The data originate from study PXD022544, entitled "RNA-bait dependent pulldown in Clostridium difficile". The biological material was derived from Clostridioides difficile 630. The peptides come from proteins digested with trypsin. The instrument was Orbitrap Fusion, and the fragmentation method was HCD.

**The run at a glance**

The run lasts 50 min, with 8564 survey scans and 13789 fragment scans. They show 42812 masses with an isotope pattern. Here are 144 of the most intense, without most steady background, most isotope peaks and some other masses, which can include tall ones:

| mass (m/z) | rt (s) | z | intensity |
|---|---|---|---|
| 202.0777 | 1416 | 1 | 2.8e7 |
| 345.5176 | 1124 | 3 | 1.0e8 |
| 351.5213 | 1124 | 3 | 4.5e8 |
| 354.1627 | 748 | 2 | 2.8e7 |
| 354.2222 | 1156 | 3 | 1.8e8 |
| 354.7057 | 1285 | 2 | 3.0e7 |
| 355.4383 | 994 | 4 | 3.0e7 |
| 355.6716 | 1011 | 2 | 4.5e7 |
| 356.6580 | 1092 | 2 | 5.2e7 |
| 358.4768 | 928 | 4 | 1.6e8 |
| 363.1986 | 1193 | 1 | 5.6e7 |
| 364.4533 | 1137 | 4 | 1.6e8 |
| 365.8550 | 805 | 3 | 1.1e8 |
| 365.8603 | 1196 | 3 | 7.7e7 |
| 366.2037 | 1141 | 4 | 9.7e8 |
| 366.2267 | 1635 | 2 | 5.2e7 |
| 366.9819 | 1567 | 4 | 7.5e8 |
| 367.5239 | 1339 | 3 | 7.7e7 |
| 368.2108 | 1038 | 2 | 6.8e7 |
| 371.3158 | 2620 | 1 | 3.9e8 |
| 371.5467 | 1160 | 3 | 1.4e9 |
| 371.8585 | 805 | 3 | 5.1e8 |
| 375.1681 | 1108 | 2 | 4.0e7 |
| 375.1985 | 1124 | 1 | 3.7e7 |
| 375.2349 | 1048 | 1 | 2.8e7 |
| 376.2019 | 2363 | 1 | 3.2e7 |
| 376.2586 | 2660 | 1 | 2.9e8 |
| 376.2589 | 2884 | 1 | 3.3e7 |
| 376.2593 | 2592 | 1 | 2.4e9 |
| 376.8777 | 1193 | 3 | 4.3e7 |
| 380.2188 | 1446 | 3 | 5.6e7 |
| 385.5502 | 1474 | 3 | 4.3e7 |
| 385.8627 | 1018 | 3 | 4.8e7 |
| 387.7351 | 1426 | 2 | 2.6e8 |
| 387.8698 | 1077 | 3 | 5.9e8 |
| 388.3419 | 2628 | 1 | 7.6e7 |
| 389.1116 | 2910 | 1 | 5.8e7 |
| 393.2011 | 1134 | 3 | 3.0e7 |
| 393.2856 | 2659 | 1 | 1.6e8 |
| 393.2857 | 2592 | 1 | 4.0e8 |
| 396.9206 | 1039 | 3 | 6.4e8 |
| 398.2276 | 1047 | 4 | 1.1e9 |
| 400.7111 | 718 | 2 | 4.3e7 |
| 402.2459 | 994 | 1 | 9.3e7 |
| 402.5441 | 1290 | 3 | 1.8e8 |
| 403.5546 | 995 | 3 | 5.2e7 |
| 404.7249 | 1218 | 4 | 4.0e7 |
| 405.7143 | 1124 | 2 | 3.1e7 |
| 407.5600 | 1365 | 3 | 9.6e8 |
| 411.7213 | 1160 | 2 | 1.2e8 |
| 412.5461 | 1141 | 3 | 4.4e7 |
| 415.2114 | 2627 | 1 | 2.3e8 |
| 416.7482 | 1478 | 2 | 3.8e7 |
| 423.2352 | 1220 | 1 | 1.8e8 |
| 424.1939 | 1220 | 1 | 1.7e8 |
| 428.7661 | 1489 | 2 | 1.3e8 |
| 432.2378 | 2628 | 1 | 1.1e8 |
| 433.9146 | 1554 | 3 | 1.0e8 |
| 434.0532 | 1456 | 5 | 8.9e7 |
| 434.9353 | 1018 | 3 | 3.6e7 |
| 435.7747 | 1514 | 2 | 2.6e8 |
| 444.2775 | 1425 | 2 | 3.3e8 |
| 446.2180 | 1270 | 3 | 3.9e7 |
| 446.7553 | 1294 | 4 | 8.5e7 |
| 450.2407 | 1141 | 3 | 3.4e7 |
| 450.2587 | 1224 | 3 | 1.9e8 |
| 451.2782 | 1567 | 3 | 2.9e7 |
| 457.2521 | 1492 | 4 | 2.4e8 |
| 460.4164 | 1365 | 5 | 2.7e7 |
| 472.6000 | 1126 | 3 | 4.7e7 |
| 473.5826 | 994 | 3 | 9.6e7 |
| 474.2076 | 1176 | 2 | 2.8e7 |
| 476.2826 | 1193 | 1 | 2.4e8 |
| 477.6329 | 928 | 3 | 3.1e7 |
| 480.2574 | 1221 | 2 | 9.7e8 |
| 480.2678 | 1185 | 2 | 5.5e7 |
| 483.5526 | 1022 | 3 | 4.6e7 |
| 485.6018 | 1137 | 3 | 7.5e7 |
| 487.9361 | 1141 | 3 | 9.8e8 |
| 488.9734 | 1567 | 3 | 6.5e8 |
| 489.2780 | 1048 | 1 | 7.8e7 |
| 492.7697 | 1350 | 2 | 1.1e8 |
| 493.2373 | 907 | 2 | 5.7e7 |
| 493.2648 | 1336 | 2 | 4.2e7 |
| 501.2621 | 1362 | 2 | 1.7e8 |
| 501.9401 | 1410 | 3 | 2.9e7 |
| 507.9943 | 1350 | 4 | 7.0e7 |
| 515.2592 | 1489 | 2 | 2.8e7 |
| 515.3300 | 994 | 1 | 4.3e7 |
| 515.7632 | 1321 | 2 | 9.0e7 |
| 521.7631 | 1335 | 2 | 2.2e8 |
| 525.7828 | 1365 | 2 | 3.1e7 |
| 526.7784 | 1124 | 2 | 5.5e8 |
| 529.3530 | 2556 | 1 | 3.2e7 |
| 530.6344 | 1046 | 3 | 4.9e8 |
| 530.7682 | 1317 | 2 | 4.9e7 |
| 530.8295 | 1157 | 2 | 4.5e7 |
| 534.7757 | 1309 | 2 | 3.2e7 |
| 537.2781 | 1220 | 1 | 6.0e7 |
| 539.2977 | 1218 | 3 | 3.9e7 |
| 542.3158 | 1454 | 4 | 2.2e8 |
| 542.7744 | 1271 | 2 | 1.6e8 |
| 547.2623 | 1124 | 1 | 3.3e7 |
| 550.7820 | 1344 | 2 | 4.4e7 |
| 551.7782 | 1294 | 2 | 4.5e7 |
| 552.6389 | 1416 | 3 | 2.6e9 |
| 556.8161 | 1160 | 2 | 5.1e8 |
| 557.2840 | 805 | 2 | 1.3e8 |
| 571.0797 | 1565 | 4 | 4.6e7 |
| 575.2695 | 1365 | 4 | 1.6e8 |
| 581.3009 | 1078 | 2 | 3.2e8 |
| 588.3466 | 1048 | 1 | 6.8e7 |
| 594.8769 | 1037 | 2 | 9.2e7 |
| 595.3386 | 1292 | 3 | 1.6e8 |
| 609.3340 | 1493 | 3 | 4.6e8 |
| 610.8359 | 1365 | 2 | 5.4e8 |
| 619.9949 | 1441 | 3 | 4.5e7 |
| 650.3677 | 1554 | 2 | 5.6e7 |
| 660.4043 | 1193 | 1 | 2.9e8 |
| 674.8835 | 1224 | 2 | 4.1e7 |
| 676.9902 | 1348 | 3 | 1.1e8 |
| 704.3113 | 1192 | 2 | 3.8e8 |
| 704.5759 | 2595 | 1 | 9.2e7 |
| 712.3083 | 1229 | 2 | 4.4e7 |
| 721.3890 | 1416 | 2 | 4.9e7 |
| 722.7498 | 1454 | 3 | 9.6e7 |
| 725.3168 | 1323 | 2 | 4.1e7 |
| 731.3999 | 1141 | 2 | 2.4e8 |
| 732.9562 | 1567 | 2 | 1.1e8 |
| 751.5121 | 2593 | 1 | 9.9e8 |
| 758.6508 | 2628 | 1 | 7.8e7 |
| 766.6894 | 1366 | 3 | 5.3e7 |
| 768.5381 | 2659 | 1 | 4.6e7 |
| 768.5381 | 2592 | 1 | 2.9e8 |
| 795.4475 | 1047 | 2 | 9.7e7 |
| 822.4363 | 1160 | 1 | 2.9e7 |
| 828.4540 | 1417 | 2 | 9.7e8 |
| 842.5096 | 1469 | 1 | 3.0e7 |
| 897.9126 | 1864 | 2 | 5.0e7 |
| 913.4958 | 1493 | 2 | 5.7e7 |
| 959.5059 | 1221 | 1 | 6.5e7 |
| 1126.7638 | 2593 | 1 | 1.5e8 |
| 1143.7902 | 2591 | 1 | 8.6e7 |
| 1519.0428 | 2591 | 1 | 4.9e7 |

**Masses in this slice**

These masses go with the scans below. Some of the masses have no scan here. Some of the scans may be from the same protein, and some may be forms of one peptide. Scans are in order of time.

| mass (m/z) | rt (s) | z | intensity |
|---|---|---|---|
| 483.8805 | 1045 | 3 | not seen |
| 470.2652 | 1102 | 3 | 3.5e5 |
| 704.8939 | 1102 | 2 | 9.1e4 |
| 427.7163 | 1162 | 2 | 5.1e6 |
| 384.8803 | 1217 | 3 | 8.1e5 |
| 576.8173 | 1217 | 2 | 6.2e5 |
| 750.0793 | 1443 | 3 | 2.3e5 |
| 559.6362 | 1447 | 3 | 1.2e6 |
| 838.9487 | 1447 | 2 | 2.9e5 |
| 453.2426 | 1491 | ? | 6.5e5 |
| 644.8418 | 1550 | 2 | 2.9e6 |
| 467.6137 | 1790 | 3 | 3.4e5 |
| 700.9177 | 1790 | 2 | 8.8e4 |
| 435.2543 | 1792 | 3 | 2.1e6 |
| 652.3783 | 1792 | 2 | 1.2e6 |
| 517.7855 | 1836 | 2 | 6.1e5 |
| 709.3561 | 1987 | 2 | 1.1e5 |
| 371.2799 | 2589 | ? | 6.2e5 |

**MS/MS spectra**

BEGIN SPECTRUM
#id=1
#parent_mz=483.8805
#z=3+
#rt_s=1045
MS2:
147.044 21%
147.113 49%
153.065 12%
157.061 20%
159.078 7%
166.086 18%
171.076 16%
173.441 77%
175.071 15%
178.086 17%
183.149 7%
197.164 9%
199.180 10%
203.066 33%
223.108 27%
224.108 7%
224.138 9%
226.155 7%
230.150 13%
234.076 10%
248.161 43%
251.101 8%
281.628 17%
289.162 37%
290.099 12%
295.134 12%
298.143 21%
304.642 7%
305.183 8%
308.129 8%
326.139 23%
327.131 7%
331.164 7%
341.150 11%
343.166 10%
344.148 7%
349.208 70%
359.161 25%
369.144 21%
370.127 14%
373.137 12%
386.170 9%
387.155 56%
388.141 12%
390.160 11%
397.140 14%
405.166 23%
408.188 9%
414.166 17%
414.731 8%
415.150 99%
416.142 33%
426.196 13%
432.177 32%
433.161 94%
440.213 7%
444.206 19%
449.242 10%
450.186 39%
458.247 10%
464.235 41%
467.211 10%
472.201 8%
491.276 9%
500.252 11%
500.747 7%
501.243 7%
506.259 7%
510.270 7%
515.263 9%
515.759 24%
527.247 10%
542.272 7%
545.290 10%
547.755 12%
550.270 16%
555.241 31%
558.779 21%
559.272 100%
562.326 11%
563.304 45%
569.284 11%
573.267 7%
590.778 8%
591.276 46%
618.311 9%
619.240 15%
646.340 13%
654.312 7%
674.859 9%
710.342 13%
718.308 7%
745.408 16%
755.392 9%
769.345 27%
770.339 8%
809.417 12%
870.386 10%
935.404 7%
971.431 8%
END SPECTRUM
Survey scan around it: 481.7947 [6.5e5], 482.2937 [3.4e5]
Labelled peaks: no ion series assigned
Top hit: no confident match

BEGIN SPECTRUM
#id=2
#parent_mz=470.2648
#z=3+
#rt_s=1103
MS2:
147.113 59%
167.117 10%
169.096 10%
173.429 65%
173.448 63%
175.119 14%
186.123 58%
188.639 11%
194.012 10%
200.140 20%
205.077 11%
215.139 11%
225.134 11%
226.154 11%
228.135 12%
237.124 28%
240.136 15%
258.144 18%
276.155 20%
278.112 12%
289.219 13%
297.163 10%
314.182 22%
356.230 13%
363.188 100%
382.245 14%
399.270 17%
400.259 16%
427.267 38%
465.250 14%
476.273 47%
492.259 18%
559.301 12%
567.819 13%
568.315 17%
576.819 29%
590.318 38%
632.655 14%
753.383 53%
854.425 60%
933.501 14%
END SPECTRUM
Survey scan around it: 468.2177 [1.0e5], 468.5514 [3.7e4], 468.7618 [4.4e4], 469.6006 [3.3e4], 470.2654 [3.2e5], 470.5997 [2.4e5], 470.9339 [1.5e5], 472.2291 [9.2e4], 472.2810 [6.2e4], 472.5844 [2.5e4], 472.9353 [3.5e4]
Labelled peaks: 147.113 (y1), 186.123 (int(GK)), 200.140 (int(NI-CO)), 228.135 (int(NI)), 240.136 (b3-NH3), 258.144 (y2-H2O), 276.155 (y2), 278.112 (int(YN)), 314.182 (b4), 356.230 (int(GKGI)), 363.188 (y3), 399.270 (a5), 400.259 (int(GIKT)), 427.267 (b5), 476.273 (y4), 567.819 (y10-H2O²⁺), 576.819 (y10²⁺), 590.318 (y5), 753.383 (y6), 854.425 (y7), 933.501 (b9)
Top hit: AGKGIKTYNISEK, 0.99
Protein: DNA gyrase subunit A (gyrA, Q18C90)

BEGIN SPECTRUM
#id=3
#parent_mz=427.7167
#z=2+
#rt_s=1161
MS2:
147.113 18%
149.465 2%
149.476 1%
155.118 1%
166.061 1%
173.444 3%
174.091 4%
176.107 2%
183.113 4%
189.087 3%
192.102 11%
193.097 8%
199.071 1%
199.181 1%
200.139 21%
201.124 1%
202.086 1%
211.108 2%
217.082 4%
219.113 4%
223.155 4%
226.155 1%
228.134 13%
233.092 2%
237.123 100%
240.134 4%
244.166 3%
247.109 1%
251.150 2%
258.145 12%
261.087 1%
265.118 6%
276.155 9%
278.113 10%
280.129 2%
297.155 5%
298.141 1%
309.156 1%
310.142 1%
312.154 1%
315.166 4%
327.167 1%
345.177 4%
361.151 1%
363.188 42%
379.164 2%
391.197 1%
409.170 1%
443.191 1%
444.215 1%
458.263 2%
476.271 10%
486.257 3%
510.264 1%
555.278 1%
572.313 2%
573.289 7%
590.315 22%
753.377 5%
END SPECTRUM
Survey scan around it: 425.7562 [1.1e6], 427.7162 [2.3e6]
Relative to scan 2, this peptide measures about 554.35 Da lighter. Recurring here: that scan's y1, y2, y3, y4, y5 and y6.
Labelled peaks: 147.113 (y1), 183.113 (int(IS-H2O)), 189.087 (int(SE-CO)), 199.071 (int(SE-H2O)), 200.139 (int(NI-CO)), 201.124 (int(IS)), 217.082 (int(SE)), 228.134 (int(NI)), 237.123 (a2), 247.109 (b2-H2O), 258.145 (y2-H2O), 265.118 (b2), 276.155 (y2), 278.113 (int(YN)), 297.155 (int(NIS-H2O)), 315.166 (int(NIS)), 345.177 (y3-H2O), 361.151 (b3-H2O), 363.188 (y3), 379.164 (b3), 391.197 (int(YNI)), 458.263 (y4-H2O), 476.271 (y4), 573.289 (y5-NH3), 590.315 (y5), 753.377 (y6)
Top hit: TYNISEK, 0.99
Protein: DNA gyrase subunit A (gyrA, Q18C90)

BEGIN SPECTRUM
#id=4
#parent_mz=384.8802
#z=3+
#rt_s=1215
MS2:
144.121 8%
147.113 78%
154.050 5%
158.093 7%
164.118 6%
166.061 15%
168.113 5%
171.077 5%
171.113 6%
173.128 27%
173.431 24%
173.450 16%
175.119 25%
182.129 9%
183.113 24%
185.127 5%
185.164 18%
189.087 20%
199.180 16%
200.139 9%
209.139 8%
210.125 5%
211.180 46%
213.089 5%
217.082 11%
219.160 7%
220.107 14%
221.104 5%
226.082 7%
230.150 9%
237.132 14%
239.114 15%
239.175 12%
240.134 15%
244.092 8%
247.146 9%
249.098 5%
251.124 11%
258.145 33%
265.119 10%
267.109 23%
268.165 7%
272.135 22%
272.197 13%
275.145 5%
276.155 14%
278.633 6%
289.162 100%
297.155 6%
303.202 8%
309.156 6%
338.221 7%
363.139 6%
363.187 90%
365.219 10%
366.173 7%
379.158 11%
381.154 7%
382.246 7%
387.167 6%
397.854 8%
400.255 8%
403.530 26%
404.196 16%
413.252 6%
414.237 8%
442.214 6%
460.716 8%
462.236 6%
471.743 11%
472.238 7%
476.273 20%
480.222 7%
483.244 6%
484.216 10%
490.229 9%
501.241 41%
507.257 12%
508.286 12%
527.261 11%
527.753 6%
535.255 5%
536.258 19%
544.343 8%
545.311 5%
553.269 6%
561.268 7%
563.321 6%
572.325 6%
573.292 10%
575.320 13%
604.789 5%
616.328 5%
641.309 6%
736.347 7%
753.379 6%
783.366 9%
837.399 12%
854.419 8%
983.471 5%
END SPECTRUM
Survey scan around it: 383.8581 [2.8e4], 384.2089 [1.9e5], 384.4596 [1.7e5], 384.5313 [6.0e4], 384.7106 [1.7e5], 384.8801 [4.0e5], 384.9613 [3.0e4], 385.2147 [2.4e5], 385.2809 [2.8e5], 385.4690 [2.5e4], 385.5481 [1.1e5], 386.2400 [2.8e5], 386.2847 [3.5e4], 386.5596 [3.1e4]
Against scan 2, this peptide measures about 256.15 Da lighter. Shared peaks include scan 2's y1, y2, y3, y4, y6 and y7. Shifted by that mass: that scan's b5 to 171.113 (b2 here).
Labelled peaks: 147.113 (y1), 171.113 (b2), 258.145 (y2-H2O), 276.155 (y2), 363.187 (y3), 379.158 (int(TYN)), 382.246 (b4-H2O), 400.255 (b4), 476.273 (y4), 507.257 (int(KTYN)), 545.311 (b5-H2O), 563.321 (b5), 573.292 (y5-NH3), 736.347 (y6-NH3), 753.379 (y6), 837.399 (y7-NH3), 854.419 (y7)
Top hit: GIKTYNISEK, 0.99
Protein: DNA gyrase subunit A (gyrA, Q18C90)

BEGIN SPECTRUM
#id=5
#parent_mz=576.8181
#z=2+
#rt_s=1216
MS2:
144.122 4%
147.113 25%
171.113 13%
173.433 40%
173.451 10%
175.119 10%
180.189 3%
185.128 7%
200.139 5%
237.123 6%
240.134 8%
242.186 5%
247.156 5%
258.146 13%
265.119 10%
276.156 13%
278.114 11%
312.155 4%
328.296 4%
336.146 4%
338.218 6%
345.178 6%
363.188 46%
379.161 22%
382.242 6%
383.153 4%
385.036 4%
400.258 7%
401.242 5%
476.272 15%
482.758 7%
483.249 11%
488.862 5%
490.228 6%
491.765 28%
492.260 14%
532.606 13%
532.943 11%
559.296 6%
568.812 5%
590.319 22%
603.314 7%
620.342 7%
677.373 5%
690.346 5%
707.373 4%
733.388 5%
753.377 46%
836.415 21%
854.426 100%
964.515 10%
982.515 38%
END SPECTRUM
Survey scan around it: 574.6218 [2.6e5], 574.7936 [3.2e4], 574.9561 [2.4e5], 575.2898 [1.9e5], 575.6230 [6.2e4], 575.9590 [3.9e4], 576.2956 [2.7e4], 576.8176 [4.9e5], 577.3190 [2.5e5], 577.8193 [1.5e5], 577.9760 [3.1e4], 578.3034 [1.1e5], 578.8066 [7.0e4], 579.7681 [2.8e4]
Same neutral mass as scan 4, at another charge and at about the same time. The peaks in common include that scan's b2, b4, y1, y2, y3, y4, y6 and y7.
Labelled peaks: 147.113 (y1), 171.113 (b2), 237.123 (int(TY-CO)), 242.186 (int(IK)), 258.146 (y2-H2O), 265.119 (int(TY)), 276.156 (y2), 278.114 (int(YN)), 345.178 (y3-H2O), 363.188 (y3), 379.161 (int(TYN)), 382.242 (b4-H2O), 400.258 (b4), 476.272 (y4), 482.758 (y8-H2O²⁺), 483.249 (y8-NH3²⁺), 491.765 (y8²⁺), 590.319 (y5), 753.377 (y6), 836.415 (y7-H2O), 854.426 (y7), 964.515 (y8-H2O), 982.515 (y8)
Top hit: GIKTYNISEK, 0.99
Protein: DNA gyrase subunit A (gyrA, Q18C90)

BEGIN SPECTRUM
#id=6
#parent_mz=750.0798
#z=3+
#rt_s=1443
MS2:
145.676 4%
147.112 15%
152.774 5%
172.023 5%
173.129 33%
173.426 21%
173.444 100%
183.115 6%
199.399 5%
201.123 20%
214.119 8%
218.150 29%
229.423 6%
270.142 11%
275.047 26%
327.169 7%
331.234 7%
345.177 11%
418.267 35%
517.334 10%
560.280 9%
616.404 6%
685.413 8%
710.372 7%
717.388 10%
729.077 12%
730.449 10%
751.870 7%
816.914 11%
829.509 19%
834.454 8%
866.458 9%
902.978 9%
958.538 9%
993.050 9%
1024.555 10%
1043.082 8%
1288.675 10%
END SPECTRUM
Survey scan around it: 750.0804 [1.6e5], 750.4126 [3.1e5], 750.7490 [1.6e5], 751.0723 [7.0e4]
Labelled peaks: 147.112 (y1), 173.129 (a2), 183.115 (b2-H2O), 201.123 (b2), 214.119 (int(VN)), 218.150 (y2), 270.142 (b3-H2O), 327.169 (b4-H2O), 331.234 (y3), 345.177 (b4), 418.267 (y4), 517.334 (y5), 616.404 (y6), 685.413 (b7), 710.372 (b13²⁺), 730.449 (y7), 816.914 (b15²⁺), 829.509 (y8), 866.458 (b16²⁺), 1024.555 (y19²⁺), 1288.675 (y12)
Top hit: VTSGVKLM[+15.9949]KTNDEVNVVSIAK, 0.99
Protein: DNA gyrase subunit A (gyrA, Q18C90)

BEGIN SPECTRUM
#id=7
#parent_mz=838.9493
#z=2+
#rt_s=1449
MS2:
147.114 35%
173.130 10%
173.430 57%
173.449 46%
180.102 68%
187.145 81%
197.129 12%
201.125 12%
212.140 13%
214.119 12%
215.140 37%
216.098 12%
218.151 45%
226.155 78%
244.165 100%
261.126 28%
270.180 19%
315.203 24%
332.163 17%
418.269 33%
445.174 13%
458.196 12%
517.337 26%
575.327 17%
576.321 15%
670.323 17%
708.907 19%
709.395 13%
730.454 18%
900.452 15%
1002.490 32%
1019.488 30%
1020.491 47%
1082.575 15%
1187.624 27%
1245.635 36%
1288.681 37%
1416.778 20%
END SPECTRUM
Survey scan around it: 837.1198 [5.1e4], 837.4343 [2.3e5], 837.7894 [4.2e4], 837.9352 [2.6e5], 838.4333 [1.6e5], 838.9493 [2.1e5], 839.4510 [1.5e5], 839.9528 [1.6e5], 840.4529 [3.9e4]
Against scan 6, the neutral mass is about 571.33 Da lighter. Recurring here: that scan's y1, y2, y4, y5, y7 and y12.
Labelled peaks: 147.114 (y1), 197.129 (b2-CH4SO), 201.125 (y2-NH3), 218.151 (y2), 261.126 (b2), 418.269 (y4), 517.337 (y5), 730.454 (y7), 1187.624 (y11), 1288.681 (y12), 1416.778 (y13)
Top hit: LM[+15.9949]KTNDEVNVVSIAK, 0.99
Protein: DNA gyrase subunit A (gyrA, Q18C90)

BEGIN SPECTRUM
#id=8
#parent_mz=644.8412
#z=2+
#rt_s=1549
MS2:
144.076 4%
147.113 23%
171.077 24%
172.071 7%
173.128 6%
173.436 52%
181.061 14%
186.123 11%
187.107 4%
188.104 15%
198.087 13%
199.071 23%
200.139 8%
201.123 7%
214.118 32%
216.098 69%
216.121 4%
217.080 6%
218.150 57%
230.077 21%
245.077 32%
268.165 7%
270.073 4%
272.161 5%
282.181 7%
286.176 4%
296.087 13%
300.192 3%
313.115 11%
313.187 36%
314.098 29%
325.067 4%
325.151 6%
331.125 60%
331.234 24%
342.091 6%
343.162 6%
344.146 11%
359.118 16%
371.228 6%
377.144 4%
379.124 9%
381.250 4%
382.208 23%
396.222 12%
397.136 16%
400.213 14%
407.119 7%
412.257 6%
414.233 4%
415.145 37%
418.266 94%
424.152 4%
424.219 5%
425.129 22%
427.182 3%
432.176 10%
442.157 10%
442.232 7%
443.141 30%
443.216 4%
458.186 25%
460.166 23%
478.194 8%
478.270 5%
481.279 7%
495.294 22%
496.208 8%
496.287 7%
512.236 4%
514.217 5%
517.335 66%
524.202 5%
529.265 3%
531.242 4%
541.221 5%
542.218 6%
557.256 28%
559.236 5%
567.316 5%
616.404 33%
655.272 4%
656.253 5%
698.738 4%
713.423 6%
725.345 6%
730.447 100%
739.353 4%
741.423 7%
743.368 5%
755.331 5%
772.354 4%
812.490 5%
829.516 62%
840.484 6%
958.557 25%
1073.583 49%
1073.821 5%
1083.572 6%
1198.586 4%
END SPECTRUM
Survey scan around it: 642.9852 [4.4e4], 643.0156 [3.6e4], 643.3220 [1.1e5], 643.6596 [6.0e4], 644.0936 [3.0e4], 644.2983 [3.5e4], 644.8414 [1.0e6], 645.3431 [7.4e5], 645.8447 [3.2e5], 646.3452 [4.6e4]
Compared with scan 7, this peptide measures about 388.22 Da lighter. Shared peaks include scan 7's y1, y2, y4, y5 and y7.
Labelled peaks: 147.113 (y1), 186.123 (int(VN-CO)), 187.107 (int(VS)), 188.104 (a2), 198.087 (b2-H2O), 199.071 (b2-NH3), 200.139 (y2-H2O), 201.123 (y2-NH3), 214.118 (int(VN)), 216.098 (b2), 217.080 (int(DE-CO)), 218.150 (y2), 230.077 (int(ND)), 245.077 (int(DE)), 268.165 (int(VVS-H2O)), 272.161 (int(SIA)), 286.176 (int(VVS)), 300.192 (y6-NH3²⁺), 313.115 (b3-H2O), 313.187 (int(VNV)), 314.098 (b3-NH3), 325.151 (int(EVN-H2O)), 331.125 (b3), 331.234 (y3), 343.162 (int(EVN)), 344.146 (int(DEV)), 359.118 (int(NDE)), 371.228 (int(VSIA)), 412.257 (int(VNVV)), 418.266 (y4), 432.176 (a4), 442.157 (b4-H2O), 442.232 (int(EVNV)), 443.141 (b4-NH3), 458.186 (int(NDEV)), 460.166 (b4), 517.335 (y5), 531.242 (a5), 541.221 (b5-H2O), 559.236 (b5), 616.404 (y6), 655.272 (b6-H2O), 656.253 (b6-NH3), 713.423 (y7-NH3), 730.447 (y7), 772.354 (b7), 812.490 (y8-NH3), 829.516 (y8), 958.557 (y9), 1073.583 (y10)
Top hit: TNDEVNVVSIAK, 0.99
Protein: DNA gyrase subunit A (gyrA, Q18C90)

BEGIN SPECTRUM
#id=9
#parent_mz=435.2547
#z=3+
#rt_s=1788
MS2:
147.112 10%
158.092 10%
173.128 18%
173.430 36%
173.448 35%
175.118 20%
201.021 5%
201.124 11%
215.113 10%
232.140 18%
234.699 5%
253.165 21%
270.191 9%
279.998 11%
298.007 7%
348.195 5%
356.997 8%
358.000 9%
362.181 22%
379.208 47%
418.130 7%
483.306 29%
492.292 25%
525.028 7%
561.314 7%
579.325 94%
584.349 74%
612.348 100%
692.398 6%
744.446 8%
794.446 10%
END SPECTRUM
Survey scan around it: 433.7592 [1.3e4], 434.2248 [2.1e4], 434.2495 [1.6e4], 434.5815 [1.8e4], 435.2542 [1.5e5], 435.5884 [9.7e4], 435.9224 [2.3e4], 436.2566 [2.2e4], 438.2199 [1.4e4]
Labelled peaks: 158.092 (y1-NH3), 173.128 (int(IS-CO)), 175.118 (y1), 201.124 (int(IS)), 215.113 (y2-NH3), 232.140 (y2), 253.165 (b2-NH3), 270.191 (b2), 362.181 (y3-NH3), 379.208 (y3), 483.306 (b4), 492.292 (y4), 561.314 (y5-H2O), 579.325 (y5), 584.349 (a5), 612.348 (b5), 692.398 (y6), 794.446 (b7-H2O)
Top hit: IRVNEISLFGR, 0.99
Protein: DNA gyrase subunit A (gyrA, Q18C90)

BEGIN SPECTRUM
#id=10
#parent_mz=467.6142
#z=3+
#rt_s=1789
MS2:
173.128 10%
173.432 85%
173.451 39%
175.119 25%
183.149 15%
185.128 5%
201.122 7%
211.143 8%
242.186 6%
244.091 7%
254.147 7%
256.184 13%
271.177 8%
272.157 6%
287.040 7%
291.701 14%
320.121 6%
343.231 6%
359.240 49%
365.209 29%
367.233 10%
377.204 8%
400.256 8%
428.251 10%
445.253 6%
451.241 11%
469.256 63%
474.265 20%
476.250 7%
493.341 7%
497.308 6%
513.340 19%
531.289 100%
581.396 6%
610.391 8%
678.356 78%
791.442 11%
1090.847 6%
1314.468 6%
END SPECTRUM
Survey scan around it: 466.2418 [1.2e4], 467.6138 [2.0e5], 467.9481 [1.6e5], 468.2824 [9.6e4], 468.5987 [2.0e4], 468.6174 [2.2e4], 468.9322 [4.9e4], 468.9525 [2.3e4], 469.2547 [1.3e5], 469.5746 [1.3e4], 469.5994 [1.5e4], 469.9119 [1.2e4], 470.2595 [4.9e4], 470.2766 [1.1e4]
Labelled peaks: 173.128 (int(TV-CO)), 175.119 (y1), 183.149 (int(PL-CO)), 185.128 (int(AI)), 201.122 (int(TV)), 211.143 (int(PL)), 242.186 (b2), 244.091 (int(GDA)), 271.177 (y2-NH3), 343.231 (b3), 359.240 (y3), 400.256 (int(KTVA)), 474.265 (y4), 513.340 (b5), 531.289 (y5), 610.391 (b6), 678.356 (y6), 791.442 (y7)
Top hit: IKTVAPLFGDAIR, 0.99
Protein: Ribose-phosphate pyrophosphokinase (prs, Q181B3)

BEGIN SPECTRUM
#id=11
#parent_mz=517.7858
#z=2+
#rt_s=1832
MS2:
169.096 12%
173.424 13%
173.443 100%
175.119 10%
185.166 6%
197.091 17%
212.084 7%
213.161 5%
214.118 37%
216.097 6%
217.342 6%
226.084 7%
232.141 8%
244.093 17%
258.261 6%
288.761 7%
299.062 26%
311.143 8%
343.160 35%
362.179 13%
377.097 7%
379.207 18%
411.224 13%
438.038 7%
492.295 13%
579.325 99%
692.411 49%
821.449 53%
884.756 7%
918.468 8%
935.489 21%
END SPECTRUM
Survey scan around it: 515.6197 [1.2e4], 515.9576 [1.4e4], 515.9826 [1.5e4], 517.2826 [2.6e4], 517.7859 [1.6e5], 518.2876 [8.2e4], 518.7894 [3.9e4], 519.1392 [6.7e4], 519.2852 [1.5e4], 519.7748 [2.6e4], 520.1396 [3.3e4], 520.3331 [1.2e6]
Relative to scan 9, the neutral mass is about 269.19 Da lighter. Shared peaks include scan 9's y1, y2, y3, y4, y5 and y6. Moved by the same mass: that scan's b4 to 214.118 (b2 here), b5 to 343.160 (b3 here).
Labelled peaks: 175.119 (y1), 197.091 (b2-NH3), 214.118 (b2), 216.097 (int(NE-CO)), 226.084 (int(NE-H2O)), 232.141 (y2), 244.093 (int(NE)), 343.160 (b3), 362.179 (y3-NH3), 379.207 (y3), 411.224 (y7²⁺), 492.295 (y4), 579.325 (y5), 692.411 (y6), 821.449 (y7), 918.468 (y8-NH3), 935.489 (y8)
Top hit: VNEISLFGR, 0.99
Protein: DNA gyrase subunit A (gyrA, Q18C90)

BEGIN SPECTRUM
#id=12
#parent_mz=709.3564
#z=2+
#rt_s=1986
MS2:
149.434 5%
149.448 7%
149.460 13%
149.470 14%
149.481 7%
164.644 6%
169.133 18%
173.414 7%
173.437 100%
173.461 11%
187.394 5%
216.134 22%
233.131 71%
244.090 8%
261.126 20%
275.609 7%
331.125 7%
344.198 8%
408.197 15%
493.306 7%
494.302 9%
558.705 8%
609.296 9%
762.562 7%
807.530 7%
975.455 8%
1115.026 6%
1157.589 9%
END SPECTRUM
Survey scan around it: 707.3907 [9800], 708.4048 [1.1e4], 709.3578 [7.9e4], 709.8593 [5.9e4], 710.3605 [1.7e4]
Labelled peaks: 233.131 (a2), 261.126 (b2), 331.125 (int(SNE)), 344.198 (b3-CH4SO), 408.197 (b3), 494.302 (y4), 1157.589 (y10)
Top hit: M[+15.9949]IFSNESVSKLF, 0.90
Protein: Ribose-phosphate pyrophosphokinase (prs, Q181B3)

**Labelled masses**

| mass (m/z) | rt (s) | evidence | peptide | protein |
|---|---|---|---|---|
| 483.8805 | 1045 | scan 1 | no label | - |
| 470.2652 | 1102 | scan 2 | AGKGIKTYNISEK | gyrA |
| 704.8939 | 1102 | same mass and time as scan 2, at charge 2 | AGKGIKTYNISEK | gyrA |
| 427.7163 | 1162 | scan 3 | TYNISEK | gyrA |
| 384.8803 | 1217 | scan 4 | GIKTYNISEK | gyrA |
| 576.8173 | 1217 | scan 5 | GIKTYNISEK | gyrA |
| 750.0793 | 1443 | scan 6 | VTSGVKLM[+15.9949]KTNDEVNVVSIAK | gyrA |
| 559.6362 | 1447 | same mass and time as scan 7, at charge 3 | LM[+15.9949]KTNDEVNVVSIAK | gyrA |
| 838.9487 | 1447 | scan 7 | LM[+15.9949]KTNDEVNVVSIAK | gyrA |
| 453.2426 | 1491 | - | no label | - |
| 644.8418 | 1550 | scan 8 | TNDEVNVVSIAK | gyrA |
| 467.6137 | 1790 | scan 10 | IKTVAPLFGDAIR | prs |
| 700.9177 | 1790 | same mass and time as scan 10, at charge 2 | IKTVAPLFGDAIR | prs |
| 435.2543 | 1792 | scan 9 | IRVNEISLFGR | gyrA |
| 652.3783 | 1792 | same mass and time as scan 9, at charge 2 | IRVNEISLFGR | gyrA |
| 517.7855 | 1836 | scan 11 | VNEISLFGR | gyrA |
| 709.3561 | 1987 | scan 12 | M[+15.9949]IFSNESVSKLF | prs |
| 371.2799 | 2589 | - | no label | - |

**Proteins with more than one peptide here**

- Scans 2, 3, 4, 5, 6, 7, 8, 9 and 11: 8 peptides of DNA gyrase subunit A (gyrA, Q18C90). These scans cover residues 731-743 and 771-802 of its 808 residues.
- Scans 10 and 12: 2 peptides of Ribose-phosphate pyrophosphokinase (prs, Q181B3). These scans cover residues 292-316 of its 316 residues.